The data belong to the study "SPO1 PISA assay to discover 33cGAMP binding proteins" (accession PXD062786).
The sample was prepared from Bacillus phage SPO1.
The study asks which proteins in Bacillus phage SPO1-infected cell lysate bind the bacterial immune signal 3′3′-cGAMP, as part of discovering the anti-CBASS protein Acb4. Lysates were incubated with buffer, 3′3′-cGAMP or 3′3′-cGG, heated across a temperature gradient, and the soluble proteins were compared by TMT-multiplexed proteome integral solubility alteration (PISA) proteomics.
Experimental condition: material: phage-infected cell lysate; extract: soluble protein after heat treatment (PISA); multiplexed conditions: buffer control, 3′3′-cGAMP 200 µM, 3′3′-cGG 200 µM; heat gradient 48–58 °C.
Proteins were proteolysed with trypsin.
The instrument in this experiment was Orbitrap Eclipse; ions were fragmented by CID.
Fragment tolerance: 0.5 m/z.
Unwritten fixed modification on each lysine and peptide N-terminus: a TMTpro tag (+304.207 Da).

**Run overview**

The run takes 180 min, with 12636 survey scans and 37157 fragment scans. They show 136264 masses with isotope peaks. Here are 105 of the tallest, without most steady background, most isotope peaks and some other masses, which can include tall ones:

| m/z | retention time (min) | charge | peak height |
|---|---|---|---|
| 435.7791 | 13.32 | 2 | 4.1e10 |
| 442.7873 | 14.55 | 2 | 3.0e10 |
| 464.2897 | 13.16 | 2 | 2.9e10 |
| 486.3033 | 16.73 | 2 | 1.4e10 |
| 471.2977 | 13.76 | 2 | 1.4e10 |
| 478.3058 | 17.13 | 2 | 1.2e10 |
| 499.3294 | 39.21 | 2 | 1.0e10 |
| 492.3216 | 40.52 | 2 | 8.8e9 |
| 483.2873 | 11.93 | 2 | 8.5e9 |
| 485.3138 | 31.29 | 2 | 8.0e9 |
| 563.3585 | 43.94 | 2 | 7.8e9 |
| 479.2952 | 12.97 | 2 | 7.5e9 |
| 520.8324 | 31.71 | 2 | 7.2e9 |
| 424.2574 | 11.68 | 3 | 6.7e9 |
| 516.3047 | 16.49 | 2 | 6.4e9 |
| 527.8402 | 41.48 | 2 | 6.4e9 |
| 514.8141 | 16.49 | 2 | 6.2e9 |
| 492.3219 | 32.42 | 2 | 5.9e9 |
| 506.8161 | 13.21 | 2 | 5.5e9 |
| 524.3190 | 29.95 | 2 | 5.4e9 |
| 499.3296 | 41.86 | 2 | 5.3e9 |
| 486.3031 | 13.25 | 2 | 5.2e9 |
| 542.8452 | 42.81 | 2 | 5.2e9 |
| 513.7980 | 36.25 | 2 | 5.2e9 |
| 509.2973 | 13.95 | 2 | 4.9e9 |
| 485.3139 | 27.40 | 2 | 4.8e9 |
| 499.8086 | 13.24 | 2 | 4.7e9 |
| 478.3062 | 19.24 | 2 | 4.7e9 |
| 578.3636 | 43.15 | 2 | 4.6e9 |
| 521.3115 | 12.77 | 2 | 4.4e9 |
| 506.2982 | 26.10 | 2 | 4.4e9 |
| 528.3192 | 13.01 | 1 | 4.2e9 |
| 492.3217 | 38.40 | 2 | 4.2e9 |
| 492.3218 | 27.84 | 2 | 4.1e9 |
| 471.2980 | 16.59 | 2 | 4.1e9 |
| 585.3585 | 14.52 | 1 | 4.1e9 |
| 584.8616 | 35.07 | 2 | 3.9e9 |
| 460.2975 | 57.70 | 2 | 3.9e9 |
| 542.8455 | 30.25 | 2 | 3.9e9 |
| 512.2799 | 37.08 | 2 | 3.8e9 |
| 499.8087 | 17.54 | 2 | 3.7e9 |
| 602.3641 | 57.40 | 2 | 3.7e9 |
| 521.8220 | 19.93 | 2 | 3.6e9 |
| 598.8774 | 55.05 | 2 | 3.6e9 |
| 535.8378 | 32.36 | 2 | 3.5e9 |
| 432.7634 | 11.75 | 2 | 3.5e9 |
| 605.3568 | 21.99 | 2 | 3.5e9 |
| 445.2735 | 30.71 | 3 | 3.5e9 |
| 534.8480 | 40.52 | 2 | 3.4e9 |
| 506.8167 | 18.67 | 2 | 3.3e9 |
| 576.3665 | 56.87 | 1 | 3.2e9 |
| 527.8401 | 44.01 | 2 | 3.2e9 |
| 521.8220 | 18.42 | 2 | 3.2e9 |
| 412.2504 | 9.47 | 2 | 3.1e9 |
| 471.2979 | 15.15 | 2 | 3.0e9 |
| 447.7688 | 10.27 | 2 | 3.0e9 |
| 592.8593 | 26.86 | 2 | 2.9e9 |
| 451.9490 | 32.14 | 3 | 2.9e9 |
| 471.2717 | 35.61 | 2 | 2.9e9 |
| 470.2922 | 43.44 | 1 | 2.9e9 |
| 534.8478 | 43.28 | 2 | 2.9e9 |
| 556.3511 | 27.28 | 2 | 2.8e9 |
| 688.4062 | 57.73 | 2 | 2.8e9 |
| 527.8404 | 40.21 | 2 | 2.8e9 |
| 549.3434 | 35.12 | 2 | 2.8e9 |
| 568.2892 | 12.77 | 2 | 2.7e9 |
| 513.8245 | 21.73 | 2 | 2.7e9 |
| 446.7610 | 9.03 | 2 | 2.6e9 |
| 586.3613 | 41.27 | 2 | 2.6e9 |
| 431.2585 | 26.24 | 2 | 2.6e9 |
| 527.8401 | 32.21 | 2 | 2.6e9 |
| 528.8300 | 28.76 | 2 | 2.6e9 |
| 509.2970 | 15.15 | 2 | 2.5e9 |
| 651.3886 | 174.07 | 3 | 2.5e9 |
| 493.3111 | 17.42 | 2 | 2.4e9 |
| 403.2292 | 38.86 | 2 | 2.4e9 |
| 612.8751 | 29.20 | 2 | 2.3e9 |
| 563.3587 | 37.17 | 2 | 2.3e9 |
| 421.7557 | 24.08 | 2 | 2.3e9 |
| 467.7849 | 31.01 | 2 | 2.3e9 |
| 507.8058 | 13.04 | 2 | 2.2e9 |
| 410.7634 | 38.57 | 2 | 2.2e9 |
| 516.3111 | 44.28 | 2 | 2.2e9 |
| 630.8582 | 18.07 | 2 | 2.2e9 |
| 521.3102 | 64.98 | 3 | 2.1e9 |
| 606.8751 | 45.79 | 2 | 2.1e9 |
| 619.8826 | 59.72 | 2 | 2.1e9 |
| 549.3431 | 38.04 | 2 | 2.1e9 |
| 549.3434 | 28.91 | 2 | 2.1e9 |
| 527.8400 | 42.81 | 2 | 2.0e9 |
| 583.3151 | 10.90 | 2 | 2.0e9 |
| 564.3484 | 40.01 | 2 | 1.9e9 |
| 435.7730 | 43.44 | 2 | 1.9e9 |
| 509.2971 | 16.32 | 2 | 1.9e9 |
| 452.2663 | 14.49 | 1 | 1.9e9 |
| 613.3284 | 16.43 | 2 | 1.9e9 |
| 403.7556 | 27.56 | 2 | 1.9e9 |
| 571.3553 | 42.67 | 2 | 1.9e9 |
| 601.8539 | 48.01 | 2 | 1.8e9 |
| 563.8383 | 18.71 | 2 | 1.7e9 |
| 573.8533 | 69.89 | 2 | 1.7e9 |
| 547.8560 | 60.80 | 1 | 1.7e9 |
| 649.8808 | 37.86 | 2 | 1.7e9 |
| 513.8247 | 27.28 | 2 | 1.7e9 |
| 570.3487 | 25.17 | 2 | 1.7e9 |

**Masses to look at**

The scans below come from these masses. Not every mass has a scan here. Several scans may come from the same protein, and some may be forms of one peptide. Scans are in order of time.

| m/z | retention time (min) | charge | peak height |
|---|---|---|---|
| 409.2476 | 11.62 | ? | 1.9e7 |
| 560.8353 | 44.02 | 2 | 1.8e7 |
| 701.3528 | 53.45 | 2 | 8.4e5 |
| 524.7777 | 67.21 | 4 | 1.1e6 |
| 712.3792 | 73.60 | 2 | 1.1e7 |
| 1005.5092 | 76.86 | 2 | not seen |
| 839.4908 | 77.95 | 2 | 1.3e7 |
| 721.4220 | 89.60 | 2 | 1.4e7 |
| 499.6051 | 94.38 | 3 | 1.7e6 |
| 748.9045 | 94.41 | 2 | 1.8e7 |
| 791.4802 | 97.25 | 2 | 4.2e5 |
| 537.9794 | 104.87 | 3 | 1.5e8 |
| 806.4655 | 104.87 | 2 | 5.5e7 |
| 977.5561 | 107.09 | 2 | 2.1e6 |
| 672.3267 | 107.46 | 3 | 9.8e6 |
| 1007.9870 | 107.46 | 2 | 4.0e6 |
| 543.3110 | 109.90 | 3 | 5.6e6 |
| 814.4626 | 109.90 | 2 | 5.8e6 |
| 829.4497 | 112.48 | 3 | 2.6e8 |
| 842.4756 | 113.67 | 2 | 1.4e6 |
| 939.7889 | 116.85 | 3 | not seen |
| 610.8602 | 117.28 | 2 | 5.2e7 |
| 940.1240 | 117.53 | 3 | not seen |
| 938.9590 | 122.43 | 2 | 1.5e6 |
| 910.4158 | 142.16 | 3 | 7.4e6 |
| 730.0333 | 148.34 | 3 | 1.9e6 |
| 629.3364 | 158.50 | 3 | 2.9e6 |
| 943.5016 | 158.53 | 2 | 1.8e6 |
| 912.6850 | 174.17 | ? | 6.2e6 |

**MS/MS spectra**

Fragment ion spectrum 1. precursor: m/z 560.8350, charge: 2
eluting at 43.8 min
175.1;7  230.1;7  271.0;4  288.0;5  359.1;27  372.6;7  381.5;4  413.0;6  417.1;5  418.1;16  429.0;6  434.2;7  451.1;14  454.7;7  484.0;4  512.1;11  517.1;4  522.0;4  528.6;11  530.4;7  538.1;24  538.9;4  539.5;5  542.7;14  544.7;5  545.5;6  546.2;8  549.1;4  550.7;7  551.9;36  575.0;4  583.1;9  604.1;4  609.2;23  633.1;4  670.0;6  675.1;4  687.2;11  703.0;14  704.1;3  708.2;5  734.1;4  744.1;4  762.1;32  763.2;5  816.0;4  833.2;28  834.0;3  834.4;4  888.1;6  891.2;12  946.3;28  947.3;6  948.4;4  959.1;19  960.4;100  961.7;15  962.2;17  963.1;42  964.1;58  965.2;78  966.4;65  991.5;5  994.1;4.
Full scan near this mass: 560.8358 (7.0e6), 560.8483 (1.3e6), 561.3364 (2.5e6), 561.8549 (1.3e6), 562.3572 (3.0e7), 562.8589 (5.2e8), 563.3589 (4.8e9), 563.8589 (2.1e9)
Assignment: LQSEAIR
Probability correct: 95%
Could also be: n/a
Assigned peaks: 175.1 is y1 +R, 288.0 is y2 +I, 359.1 is y3 +A, 575.0 is y5 +SE, 703.0 is y6 +Q, 418.1 is b1 +L, 546.2 is b2 +Q, 633.1 is b3 +S, 762.1 is b4 +E, 833.2 is b5 +A, 946.3 is b6 +I, 271.0 is y2-NH3, 744.1 is b4-H2O, 551.9 is precursor-H2O++, 704.1 is y6 M+1, 763.2 is b4 M+1, 947.3 is b6 M+1

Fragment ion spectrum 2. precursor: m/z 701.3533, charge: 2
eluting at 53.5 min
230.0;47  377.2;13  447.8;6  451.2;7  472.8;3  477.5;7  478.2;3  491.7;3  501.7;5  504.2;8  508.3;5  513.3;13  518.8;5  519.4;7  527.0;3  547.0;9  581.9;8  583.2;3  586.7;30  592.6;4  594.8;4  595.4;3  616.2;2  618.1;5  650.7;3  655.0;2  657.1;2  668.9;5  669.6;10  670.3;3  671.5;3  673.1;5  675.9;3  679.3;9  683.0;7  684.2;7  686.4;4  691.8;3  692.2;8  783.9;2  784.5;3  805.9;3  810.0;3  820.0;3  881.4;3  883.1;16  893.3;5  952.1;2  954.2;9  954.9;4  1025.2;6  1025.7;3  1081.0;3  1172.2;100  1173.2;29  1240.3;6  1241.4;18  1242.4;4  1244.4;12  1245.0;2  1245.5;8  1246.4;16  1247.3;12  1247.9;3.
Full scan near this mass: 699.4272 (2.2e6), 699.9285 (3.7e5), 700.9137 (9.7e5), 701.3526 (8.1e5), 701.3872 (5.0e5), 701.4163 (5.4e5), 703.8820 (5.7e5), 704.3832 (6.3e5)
Assignment: GGYTTVAAM[Oxidation]PN
Probability correct: 99%
Could also be: n/a
Assigned peaks: 230.0 is y2 +PN, 447.8 is y4 +AM[Oxidation], 518.8 is y5 +A, 820.0 is y8 +TTV, 581.9 is b3 +GGY, 683.0 is b4 +T, 883.1 is b6 +TV, 954.2 is b7 +A, 1025.2 is b8 +A, 1172.2 is b9 +M[Oxidation], 655.0 is a4, 1241.4 is a10, 1173.2 is b9 M+1

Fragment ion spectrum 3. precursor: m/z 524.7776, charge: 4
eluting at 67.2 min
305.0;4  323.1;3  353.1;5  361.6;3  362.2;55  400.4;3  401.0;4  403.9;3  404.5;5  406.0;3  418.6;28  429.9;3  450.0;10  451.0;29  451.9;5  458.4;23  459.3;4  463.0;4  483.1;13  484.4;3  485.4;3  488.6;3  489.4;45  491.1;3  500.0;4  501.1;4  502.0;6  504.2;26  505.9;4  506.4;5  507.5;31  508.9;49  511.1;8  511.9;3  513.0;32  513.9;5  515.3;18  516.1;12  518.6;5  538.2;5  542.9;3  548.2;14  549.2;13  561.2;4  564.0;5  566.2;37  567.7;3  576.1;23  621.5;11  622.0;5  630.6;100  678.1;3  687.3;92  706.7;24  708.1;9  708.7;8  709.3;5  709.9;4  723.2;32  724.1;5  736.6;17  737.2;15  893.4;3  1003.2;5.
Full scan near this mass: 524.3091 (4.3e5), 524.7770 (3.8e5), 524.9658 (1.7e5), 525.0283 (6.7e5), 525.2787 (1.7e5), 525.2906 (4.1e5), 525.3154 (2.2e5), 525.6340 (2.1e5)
Assignment: TLGM[Oxidation]IENNHADEK
Probability correct: 95%
Could also be: n/a
Assigned peaks: 451.0 is y1 +K, 508.9 is y6++, 566.2 is y7++ +N, 630.6 is y8++ +E, 687.3 is y9++ +I, 458.4 is y9+++, 507.5 is y10+++ +M[Oxidation], 406.0 is b1 +T, 576.1 is b3 +LG, 723.2 is b4 +M[Oxidation], 362.2 is b4++, 418.6 is b5++ +I, 483.1 is b6++ +E, 491.1 is a2, 548.2 is a3, 451.9 is y1 M+1, 724.1 is b4 M+1

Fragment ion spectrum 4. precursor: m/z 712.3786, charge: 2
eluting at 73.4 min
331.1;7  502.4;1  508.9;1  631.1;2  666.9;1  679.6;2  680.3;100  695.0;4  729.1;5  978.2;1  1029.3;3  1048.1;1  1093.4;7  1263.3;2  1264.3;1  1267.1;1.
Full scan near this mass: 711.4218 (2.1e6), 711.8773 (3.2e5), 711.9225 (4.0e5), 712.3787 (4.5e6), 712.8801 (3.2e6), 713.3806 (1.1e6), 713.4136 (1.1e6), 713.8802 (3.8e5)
Assignment: AGM[Oxidation]DALVDVGR
Probability correct: 75%
Could also be: n/a
Assigned peaks: 331.1 is y3 +VGR, 729.1 is y7, 695.0 is b4, 978.2 is b7 +ALV, 1093.4 is b8 +D

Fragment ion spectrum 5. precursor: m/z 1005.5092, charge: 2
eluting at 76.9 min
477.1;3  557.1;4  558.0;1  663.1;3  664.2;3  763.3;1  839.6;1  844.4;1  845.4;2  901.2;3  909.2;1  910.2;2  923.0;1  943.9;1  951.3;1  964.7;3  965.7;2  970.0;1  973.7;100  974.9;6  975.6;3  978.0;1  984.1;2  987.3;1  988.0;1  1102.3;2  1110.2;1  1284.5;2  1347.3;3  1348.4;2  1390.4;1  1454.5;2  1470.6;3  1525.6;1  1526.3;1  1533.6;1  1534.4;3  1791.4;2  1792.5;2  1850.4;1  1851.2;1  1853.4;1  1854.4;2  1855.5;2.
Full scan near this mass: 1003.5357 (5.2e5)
Assignment: GDADVM[Oxidation]VTGGTEAPLTR
Probability correct: 90%
Could also be: n/a
Assigned peaks: 557.1 is y5, 901.2 is y9, 1347.3 is y13, 477.1 is b2 +GD, 663.1 is b4 +AD, 558.0 is y5 M+1, 1348.4 is y13 M+1

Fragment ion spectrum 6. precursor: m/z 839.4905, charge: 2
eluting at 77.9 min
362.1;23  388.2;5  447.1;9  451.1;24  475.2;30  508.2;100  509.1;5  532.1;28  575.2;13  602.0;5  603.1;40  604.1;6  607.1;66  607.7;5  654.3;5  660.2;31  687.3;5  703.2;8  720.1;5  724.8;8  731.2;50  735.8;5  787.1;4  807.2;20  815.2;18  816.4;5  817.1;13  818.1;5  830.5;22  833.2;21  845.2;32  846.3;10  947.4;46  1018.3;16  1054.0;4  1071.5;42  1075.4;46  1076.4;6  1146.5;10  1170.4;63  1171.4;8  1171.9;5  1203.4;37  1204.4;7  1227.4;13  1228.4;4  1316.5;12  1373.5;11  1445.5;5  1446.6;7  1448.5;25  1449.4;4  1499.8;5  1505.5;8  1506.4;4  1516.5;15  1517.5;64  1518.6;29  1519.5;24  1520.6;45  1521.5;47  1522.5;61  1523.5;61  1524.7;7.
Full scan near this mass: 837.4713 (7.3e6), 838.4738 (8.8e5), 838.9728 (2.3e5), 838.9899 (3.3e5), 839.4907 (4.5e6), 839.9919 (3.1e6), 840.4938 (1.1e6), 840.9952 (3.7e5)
Assignment: GLGAGANPEVGK
Probability correct: 99%
Could also be: n/a
Assigned peaks: 451.1 is y1 +K, 508.2 is y2 +G, 607.1 is y3 +V, 833.2 is y5 +PE, 947.4 is y6 +N, 1018.3 is y7 +A, 1075.4 is y8 +G, 1146.5 is y9 +A, 1203.4 is y10 +G, 1316.5 is y11 +L, 362.1 is b1 +G, 475.2 is b2 +L, 532.1 is b3 +G, 603.1 is b4 +A, 660.2 is b5 +G, 731.2 is b6 +A, 845.2 is b7 +N, 1071.5 is b9 +PE, 1170.4 is b10 +V, 1227.4 is b11 +G, 815.2 is y5-H2O, 447.1 is a2, 575.2 is a4, 703.2 is a6, 830.5 is precursor-H2O++, 509.1 is y2 M+1, 604.1 is b4 M+1, 846.3 is b7 M+1, 1076.4 is y8 M+1, 1171.4 is b10 M+1, 1204.4 is y10 M+1, 1228.4 is b11 M+1

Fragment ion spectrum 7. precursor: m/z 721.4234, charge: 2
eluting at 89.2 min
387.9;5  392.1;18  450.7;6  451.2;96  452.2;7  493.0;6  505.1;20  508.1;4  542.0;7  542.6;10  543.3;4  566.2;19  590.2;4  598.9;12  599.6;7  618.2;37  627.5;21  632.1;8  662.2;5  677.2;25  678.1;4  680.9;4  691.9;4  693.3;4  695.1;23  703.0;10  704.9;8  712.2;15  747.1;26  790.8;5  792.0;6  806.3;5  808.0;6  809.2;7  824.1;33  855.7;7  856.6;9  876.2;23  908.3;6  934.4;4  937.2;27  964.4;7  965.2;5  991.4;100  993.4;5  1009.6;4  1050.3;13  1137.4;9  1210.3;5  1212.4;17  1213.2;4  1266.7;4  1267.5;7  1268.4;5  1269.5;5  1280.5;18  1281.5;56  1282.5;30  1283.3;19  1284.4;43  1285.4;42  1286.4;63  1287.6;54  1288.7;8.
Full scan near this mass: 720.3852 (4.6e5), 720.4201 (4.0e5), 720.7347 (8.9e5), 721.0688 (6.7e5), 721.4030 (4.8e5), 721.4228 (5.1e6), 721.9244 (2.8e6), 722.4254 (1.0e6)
Assignment: SLLEEDK
Probability correct: 99%
Could also be: n/a
Assigned peaks: 451.2 is y1 +K, 566.2 is y2 +D, 695.1 is y3 +E, 824.1 is y4 +E, 937.2 is y5 +L, 1050.3 is y6 +L, 392.1 is b1 +S, 505.1 is b2 +L, 618.2 is b3 +L, 747.1 is b4 +E, 876.2 is b5 +E, 991.4 is b6 +D, 677.2 is y3-H2O, 590.2 is a3, 712.2 is precursor-H2O++, 452.2 is y1 M+1

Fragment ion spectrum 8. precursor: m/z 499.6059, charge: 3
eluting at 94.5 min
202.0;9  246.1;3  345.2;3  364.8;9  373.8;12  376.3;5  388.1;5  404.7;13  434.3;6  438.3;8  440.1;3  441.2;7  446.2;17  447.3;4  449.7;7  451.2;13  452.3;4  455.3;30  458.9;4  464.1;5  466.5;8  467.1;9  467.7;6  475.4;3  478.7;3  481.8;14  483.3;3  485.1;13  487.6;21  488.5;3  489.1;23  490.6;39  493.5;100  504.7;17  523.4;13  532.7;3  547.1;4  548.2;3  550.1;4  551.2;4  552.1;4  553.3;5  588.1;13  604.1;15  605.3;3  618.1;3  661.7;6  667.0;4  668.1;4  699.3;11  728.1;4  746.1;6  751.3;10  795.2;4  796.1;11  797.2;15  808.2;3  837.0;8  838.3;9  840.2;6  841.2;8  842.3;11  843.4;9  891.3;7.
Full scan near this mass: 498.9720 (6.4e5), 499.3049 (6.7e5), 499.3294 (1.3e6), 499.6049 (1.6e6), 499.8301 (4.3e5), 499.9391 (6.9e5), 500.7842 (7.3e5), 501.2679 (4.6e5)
Assignment: ELGFGTVDQAR
Probability correct: 99%
Could also be: n/a
Assigned peaks: 246.1 is y2 +AR, 489.1 is y4 +DQ, 588.1 is y5 +V, 373.8 is y7++ +GT, 547.1 is b2 +EL, 604.1 is b3 +G, 751.3 is b4 +F, 808.2 is b5 +G, 404.7 is b5++, 455.3 is b6++ +T, 504.7 is b7++ +V, 661.7 is b10++ +DQA, 891.3 is b6-H2O, 446.2 is b6-H2O++, 493.5 is precursor-H2O+++, 605.3 is b3 M+1

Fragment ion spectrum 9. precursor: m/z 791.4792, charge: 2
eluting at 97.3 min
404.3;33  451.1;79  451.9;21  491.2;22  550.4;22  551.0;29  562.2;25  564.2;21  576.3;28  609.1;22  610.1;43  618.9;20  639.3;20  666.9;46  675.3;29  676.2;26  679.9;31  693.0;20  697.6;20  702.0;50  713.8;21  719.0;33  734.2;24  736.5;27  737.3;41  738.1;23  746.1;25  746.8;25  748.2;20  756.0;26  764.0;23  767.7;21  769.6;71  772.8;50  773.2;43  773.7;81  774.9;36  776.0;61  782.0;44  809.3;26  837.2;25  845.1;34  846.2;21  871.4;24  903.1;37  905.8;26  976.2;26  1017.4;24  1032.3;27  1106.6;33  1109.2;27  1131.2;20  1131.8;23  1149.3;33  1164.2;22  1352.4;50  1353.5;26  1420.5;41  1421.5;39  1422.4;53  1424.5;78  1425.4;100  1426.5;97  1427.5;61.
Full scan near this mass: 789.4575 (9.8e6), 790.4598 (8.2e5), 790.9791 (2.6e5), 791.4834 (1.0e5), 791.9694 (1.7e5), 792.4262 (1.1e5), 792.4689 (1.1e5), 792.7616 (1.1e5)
Assignment: none found

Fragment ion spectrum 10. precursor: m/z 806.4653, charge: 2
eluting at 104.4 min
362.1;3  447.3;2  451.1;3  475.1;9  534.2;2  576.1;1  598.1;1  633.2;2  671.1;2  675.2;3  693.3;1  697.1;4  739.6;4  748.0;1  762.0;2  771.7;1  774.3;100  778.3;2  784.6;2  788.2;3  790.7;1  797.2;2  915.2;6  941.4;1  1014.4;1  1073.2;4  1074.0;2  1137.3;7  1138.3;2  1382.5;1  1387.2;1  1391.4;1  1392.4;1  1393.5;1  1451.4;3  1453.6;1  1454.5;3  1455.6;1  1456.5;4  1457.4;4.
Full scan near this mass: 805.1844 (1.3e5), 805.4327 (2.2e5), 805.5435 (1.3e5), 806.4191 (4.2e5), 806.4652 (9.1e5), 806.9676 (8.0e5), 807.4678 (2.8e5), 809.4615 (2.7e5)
Assignment: GLPVEDVM[Oxidation]K
Probability correct: 99%
Could also be: n/a
Assigned peaks: 451.1 is y1 +K, 697.1 is y3 +VM[Oxidation], 1137.3 is y7, 362.1 is b1 +G, 475.1 is b2 +L, 915.2 is b6, 447.3 is a2, 797.2 is precursor-H2O++, 1138.3 is y7 M+1

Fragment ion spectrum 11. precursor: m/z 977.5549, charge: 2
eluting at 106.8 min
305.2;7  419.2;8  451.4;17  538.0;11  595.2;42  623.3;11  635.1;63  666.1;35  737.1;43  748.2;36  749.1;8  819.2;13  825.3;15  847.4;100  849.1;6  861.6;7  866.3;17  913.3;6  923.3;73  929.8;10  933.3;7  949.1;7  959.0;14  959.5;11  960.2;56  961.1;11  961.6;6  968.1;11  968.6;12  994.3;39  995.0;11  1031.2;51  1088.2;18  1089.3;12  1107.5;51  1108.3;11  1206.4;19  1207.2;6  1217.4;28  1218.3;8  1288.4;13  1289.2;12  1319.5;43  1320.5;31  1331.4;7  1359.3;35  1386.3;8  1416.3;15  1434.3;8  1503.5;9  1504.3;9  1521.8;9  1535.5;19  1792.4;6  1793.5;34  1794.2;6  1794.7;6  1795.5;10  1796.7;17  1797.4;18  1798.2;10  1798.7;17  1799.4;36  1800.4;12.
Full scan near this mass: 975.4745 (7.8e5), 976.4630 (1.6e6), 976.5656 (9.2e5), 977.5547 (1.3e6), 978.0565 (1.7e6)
Assignment: NTDLVIAGEAAGSK
Probability correct: 99%
Could also be: n/a
Assigned peaks: 538.0 is y2 +SK, 595.2 is y3 +G, 666.1 is y4 +A, 737.1 is y5 +A, 866.3 is y6 +E, 923.3 is y7 +G, 994.3 is y8 +A, 1107.5 is y9 +I, 1206.4 is y10 +V, 1319.5 is y11 +L, 1535.5 is y13 +TD, 419.2 is b1 +N, 635.1 is b3 +TD, 748.2 is b4 +L, 847.4 is b5 +V, 960.2 is b6 +I, 1031.2 is b7 +A, 1088.2 is b8 +G, 1217.4 is b9 +E, 1288.4 is b10 +A, 1359.3 is b11 +A, 1416.3 is b12 +G, 1503.5 is b13 +S, 849.1 is y6-NH3, 819.2 is a5, 1331.4 is a11, 968.6 is precursor-H2O++, 749.1 is b4 M+1, 961.1 is b6 M+1, 1089.3 is b8 M+1, 1108.3 is y9 M+1, 1218.3 is b9 M+1, 1289.2 is b10 M+1, 1320.5 is y11 M+1

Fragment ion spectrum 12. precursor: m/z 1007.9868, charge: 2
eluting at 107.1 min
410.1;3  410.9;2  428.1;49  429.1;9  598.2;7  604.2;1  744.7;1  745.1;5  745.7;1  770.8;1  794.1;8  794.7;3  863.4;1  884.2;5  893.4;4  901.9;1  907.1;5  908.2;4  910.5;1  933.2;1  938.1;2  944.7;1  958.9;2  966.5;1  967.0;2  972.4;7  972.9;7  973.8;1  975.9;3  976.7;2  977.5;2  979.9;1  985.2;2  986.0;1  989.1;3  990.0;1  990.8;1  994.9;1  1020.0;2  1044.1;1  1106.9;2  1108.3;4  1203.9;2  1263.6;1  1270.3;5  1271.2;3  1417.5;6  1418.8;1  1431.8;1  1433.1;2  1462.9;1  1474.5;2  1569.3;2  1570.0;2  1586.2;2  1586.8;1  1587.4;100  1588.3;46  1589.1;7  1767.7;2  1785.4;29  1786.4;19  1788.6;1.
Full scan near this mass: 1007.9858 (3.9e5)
Assignment: GGTDGSQLSYM[Oxidation]GLPTPN
Probability correct: 85%
Could also be: n/a
Assigned peaks: 428.1 is y4, 598.2 is y6 +GL, 745.1 is y7 +M[Oxidation], 1108.3 is y10 +LSY, 1417.5 is b11, 1474.5 is b12 +G, 410.1 is y4-H2O, 1767.7 is b15-H2O, 429.1 is y4 M+1

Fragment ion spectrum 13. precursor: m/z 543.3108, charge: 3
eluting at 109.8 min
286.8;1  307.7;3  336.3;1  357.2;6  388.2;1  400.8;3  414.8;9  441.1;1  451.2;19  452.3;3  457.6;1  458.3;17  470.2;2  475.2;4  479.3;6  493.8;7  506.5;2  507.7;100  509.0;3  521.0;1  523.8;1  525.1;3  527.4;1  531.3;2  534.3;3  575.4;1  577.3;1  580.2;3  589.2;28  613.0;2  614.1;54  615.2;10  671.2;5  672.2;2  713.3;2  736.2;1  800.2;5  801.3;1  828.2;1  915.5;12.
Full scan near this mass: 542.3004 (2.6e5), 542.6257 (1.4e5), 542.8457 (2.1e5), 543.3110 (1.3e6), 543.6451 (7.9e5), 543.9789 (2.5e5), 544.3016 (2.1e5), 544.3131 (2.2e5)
Relative to scan 10, this peptide measures about 15.99 Da heavier. The peaks in common include that scan's b2, b6 and y1.
Assignment: GLPVEDVM[Dioxidation]K
Probability correct: 90%
Could also be: n/a
Assigned peaks: 451.2 is y1 +K, 614.1 is y2 +M[Dioxidation], 307.7 is y2++, 357.2 is y3++ +V, 414.8 is y4++ +D, 479.3 is y5++ +E, 475.2 is b2 +GL, 671.2 is b4 +PV, 800.2 is b5 +E, 400.8 is b5++, 915.5 is b6 +D, 458.3 is b6++, 507.7 is b7++ +V, 589.2 is b8++ +M[Dioxidation], 580.2 is b8-H2O++, 452.3 is y1 M+1, 615.2 is y2 M+1, 672.2 is b4 M+1, 801.3 is b5 M+1

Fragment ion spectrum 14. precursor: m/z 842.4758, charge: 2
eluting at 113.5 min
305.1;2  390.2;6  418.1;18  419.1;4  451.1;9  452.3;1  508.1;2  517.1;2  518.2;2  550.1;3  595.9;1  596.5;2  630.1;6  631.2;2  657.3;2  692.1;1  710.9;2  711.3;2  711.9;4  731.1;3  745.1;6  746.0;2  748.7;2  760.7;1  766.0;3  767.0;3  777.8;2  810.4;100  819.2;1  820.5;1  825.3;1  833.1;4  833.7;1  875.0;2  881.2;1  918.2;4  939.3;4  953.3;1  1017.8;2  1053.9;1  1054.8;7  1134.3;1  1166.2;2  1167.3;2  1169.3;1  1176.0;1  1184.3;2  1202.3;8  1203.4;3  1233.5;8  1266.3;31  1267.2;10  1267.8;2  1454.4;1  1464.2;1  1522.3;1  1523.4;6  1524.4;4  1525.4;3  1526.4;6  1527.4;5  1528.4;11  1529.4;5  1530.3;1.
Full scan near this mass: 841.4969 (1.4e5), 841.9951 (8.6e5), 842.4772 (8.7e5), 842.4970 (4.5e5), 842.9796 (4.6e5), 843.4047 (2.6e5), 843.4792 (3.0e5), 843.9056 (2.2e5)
Assignment: IPDDEM[Oxidation]LVK
Probability correct: 99%
Could also be: n/a
Assigned peaks: 451.1 is y1 +K, 550.1 is y2 +V, 810.4 is y4 +M[Oxidation]L, 939.3 is y5 +E, 1266.3 is y8 +PDD, 418.1 is b1 +I, 630.1 is b3 +PD, 1233.5 is b8, 390.2 is a1, 419.1 is b1 M+1, 452.3 is y1 M+1, 631.2 is b3 M+1, 1267.2 is y8 M+1

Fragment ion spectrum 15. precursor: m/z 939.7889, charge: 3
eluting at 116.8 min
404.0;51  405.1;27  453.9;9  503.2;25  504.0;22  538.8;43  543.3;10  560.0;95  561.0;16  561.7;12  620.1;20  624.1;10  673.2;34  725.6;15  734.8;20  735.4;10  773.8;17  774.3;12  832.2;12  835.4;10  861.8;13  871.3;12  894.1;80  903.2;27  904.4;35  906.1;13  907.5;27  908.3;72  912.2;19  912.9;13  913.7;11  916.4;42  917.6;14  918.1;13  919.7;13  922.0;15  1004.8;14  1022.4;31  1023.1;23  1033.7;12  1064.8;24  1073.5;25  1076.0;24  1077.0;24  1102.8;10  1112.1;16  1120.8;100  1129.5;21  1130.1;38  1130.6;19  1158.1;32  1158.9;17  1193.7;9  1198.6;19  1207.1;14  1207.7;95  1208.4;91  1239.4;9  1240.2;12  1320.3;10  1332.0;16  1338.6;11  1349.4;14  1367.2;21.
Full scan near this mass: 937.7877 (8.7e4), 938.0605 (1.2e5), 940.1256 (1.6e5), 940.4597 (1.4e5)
Assignment: NEGETVAAYQTGNFQETLGVNDR
Probability correct: 99%
Could also be: n/a
Assigned peaks: 404.0 is y3 +NDR, 503.2 is y4 +V, 560.0 is y5 +G, 673.2 is y6 +L, 774.3 is y7 +T, 903.2 is y8 +E, 871.3 is y15++, 835.4 is b5, 538.8 is b8++ +VAA, 1239.4 is b9 +Y, 734.8 is b11++ +QT, 894.1 is b14++ +GNF, 1022.4 is b16++ +QE, 1129.5 is b18++ +TL, 1158.1 is b19++ +G, 1207.7 is b20++ +V, 916.4 is b6-H2O, 1198.6 is b20-H2O++, 725.6 is y13++ or b11-H2O++, 1349.4 is y12 or b10-H2O, 561.0 is y5 M+1, 917.6 is b6-H2O M+1

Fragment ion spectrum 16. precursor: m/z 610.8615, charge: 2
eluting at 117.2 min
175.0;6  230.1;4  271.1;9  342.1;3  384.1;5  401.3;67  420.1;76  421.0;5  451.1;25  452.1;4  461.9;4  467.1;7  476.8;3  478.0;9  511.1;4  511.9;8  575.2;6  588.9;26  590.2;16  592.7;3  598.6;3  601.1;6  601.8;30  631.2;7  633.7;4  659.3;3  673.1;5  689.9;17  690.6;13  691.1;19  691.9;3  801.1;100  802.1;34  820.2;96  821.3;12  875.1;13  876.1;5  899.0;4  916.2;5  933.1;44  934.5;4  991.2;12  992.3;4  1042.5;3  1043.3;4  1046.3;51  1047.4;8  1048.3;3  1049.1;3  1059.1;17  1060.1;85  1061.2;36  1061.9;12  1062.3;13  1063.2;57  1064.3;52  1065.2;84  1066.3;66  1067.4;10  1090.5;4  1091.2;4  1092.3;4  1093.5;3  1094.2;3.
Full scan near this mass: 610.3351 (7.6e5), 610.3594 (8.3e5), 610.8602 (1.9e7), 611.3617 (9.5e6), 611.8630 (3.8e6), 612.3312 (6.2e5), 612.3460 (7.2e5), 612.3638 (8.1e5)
Assignment: DGLTEILR
Probability correct: 99%
Could also be: n/a
Assigned peaks: 175.0 is y1 +R, 631.2 is y5, 801.1 is y7 +GL, 420.1 is b1 +D, 590.2 is b3 +GL, 691.1 is b4 +T, 820.2 is b5 +E, 933.1 is b6 +I, 1046.3 is b7 +L, 271.1 is y2-NH3, 384.1 is y3-NH3, 673.1 is b4-H2O, 401.3 is y7++ or y3, 601.8 is precursor-H2O++, 421.0 is b1 M+1, 691.9 is b4 M+1, 802.1 is y7 M+1, 821.3 is b5 M+1, 1047.4 is b7 M+1

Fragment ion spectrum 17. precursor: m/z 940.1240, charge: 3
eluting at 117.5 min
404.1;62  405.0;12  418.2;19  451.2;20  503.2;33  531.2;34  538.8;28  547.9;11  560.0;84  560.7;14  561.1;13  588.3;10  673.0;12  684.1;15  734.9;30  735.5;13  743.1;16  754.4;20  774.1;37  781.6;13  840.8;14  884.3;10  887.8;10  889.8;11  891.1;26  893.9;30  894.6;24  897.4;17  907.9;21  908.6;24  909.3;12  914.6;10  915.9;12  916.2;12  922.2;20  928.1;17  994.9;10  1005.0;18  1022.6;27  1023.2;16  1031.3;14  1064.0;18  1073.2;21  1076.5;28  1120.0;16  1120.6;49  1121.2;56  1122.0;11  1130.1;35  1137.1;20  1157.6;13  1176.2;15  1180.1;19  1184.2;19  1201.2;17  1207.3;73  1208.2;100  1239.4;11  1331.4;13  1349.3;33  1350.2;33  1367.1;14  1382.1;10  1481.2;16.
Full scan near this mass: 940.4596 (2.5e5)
Assignment: NEGETVAAYQTGNFQETLGVNDR selected as M+1
Probability correct: 90%
Could also be: n/a
Assigned peaks: 404.1 is y3 +NDR, 503.2 is y4 +V, 560.0 is y5 +G, 774.1 is y7 +TL, 1031.3 is y9 +QE, 1349.3 is y12 +GNF, 547.9 is b2 +NE, 1076.5 is b8, 1239.4 is b9 +Y, 734.9 is b11++ +QT, 893.9 is b14++ +GNF, 1022.6 is b16++ +QE, 1073.2 is b17++ +T, 1207.3 is b20++ +LGV, 531.2 is b2-NH3, 916.2 is b6-H2O, 1064.0 is b17-H2O++, 1120.6 is b18-H2O++, 405.0 is y3 M+1, 1350.2 is y12 M+1

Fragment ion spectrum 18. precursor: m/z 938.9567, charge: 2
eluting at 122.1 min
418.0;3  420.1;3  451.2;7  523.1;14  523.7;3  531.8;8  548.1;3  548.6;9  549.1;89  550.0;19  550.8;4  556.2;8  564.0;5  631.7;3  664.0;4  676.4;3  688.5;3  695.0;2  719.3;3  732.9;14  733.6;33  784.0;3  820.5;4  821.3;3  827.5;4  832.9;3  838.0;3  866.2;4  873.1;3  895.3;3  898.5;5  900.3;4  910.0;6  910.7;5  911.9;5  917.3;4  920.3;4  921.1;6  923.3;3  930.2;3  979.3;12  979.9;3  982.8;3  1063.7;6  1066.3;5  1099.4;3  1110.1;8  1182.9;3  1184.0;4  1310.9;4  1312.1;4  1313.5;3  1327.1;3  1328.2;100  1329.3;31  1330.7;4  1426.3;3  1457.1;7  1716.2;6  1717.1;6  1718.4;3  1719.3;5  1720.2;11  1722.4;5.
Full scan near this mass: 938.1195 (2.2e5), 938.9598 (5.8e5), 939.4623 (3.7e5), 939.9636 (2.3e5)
Assignment: DNGQFISFDPNYR
Probability correct: 95%
Could also be: n/a
Assigned peaks: 549.1 is y4, 664.0 is y5 +D, 420.1 is b1 +D, 719.3 is b4 +NGQ, 866.2 is b5 +F, 979.3 is b6 +I, 1066.3 is b7 +S, 1328.2 is b9 +FD, 550.0 is y4 M+1, 1329.3 is b9 M+1

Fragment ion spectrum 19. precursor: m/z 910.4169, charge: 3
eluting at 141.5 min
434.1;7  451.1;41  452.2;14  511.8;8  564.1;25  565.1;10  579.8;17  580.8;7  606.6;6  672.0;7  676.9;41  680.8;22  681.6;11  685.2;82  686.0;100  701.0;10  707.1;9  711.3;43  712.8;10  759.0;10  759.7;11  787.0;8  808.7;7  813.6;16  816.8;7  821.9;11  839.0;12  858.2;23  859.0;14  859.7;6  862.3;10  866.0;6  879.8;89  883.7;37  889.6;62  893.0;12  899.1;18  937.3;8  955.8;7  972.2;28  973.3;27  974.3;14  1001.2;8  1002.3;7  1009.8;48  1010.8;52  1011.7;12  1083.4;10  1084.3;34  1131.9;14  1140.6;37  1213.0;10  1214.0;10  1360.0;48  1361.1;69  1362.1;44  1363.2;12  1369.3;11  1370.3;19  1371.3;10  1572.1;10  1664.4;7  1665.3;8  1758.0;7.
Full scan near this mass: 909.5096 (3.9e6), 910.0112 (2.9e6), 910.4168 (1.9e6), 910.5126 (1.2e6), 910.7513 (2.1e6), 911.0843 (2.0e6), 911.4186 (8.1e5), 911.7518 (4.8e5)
Assignment: EGTDDEM[Dioxidation]DMPNWNFM[Oxidation]LK
Probability correct: 65%
Could also be: EGTDDEMDM[Dioxidation]PNWNFM[Oxidation]LK, 25%
Assigned peaks (top candidate): 451.1 is y1 +K, 711.3 is y3 +M[Oxidation]L, 858.2 is y4 +F, 972.2 is y5 +N, 579.8 is y6++ +W, 1369.3 is y8 +PN, 685.2 is y8++, 808.7 is y10++ +DM, 889.6 is y11++ +M[Dioxidation], 707.1 is b4, 821.9 is b5 +D, 1360.0 is b9, 680.8 is b9++, 879.8 is b12++ +PNW, 1009.8 is b14++ +NF, 1083.4 is b15++ +M[Oxidation], 564.1 is y2 or a3, 452.2 is y1 M+1, 859.0 is y4 M+1

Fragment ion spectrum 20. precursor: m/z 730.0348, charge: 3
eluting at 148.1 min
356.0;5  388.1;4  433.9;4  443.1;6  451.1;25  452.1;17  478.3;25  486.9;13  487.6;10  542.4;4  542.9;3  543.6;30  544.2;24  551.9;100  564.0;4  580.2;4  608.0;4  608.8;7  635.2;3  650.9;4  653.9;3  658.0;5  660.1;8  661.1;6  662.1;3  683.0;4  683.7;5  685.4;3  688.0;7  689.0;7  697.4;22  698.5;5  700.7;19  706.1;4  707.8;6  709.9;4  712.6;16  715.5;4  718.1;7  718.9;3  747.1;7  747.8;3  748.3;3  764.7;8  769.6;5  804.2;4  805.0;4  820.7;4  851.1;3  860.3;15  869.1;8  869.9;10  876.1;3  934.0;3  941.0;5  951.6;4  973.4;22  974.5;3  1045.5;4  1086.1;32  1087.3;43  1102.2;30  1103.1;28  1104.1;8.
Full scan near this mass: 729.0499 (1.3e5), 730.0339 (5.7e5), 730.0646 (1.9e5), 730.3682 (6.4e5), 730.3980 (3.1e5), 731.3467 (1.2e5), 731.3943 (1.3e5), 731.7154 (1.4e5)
Assignment: FFTDSALPEESPQM[Oxidation]LR
Probability correct: 90%
Could also be: n/a
Assigned peaks: 660.1 is y5, 747.1 is y6 +S, 876.1 is y7 +E, 1102.2 is y9 +PE, 551.9 is y9++, 973.4 is b6, 486.9 is b6++, 1086.1 is b7 +L, 543.6 is b7++, 712.6 is b10-H2O++ or b10-NH3++, 860.3 is y15-NH3++ or y15-H2O++, 974.5 is b6 M+1

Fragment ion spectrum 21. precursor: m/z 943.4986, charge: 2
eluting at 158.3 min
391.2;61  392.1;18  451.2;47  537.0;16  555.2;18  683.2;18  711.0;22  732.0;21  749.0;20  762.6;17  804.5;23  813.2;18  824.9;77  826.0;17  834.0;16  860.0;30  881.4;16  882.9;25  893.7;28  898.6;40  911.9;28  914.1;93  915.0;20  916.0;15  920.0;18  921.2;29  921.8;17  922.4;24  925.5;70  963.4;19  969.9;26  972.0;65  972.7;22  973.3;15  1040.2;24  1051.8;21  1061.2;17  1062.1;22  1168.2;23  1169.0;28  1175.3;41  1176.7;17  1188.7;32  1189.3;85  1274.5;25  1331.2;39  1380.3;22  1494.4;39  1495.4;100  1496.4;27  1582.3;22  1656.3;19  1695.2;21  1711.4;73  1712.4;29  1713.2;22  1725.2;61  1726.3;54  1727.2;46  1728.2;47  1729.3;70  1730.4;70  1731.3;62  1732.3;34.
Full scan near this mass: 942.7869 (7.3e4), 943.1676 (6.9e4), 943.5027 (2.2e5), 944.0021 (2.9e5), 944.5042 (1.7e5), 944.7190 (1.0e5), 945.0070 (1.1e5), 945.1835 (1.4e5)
Assignment: SYGVNFPVVLDTDR
Probability correct: 99%
Could also be: n/a
Assigned peaks: 914.1 is y8, 1061.2 is y9 +F, 1175.3 is y10 +N, 1274.5 is y11 +V, 1331.2 is y12 +G, 1494.4 is y13 +Y, 711.0 is b4, 1168.2 is b8, 1380.3 is b10 +VL, 1495.4 is b11 +D, 1711.4 is b13 +TD, 537.0 is b2-H2O, 915.0 is y8 M+1, 1496.4 is b11 M+1, 1712.4 is b13 M+1

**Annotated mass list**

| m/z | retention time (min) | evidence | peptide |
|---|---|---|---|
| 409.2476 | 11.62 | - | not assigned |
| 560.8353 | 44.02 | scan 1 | LQSEAIR |
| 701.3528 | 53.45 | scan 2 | GGYTTVAAM[Oxidation]PN |
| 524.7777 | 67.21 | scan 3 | TLGM[Oxidation]IENNHADEK |
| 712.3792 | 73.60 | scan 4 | AGM[Oxidation]DALVDVGR (uncertain) |
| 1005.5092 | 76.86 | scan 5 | GDADVM[Oxidation]VTGGTEAPLTR |
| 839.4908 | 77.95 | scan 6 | GLGAGANPEVGK |
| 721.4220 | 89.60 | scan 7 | SLLEEDK |
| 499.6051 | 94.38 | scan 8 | ELGFGTVDQAR |
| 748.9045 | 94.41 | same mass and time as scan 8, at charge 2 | ELGFGTVDQAR |
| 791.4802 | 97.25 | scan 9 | not assigned |
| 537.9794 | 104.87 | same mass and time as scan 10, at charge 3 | GLPVEDVM[Oxidation]K |
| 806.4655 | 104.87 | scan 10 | GLPVEDVM[Oxidation]K |
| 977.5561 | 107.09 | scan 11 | NTDLVIAGEAAGSK |
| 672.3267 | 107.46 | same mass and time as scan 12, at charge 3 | GGTDGSQLSYM[Oxidation]GLPTPN |
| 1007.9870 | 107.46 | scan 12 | GGTDGSQLSYM[Oxidation]GLPTPN |
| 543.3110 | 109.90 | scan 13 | GLPVEDVM[Dioxidation]K |
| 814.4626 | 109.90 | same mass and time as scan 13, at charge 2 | GLPVEDVM[Dioxidation]K |
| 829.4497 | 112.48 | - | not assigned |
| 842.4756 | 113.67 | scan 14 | IPDDEM[Oxidation]LVK |
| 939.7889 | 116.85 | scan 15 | NEGETVAAYQTGNFQETLGVNDR |
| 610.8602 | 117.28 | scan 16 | DGLTEILR |
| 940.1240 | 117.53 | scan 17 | NEGETVAAYQTGNFQETLGVNDR selected as M+1 |
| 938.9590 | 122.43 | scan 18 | DNGQFISFDPNYR |
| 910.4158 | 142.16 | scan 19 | EGTDDEM[Dioxidation]DMPNWNFM[Oxidation]LK (site uncertain) |
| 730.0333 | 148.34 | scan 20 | FFTDSALPEESPQM[Oxidation]LR |
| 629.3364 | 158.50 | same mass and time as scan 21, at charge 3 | SYGVNFPVVLDTDR |
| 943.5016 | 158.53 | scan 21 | SYGVNFPVVLDTDR |
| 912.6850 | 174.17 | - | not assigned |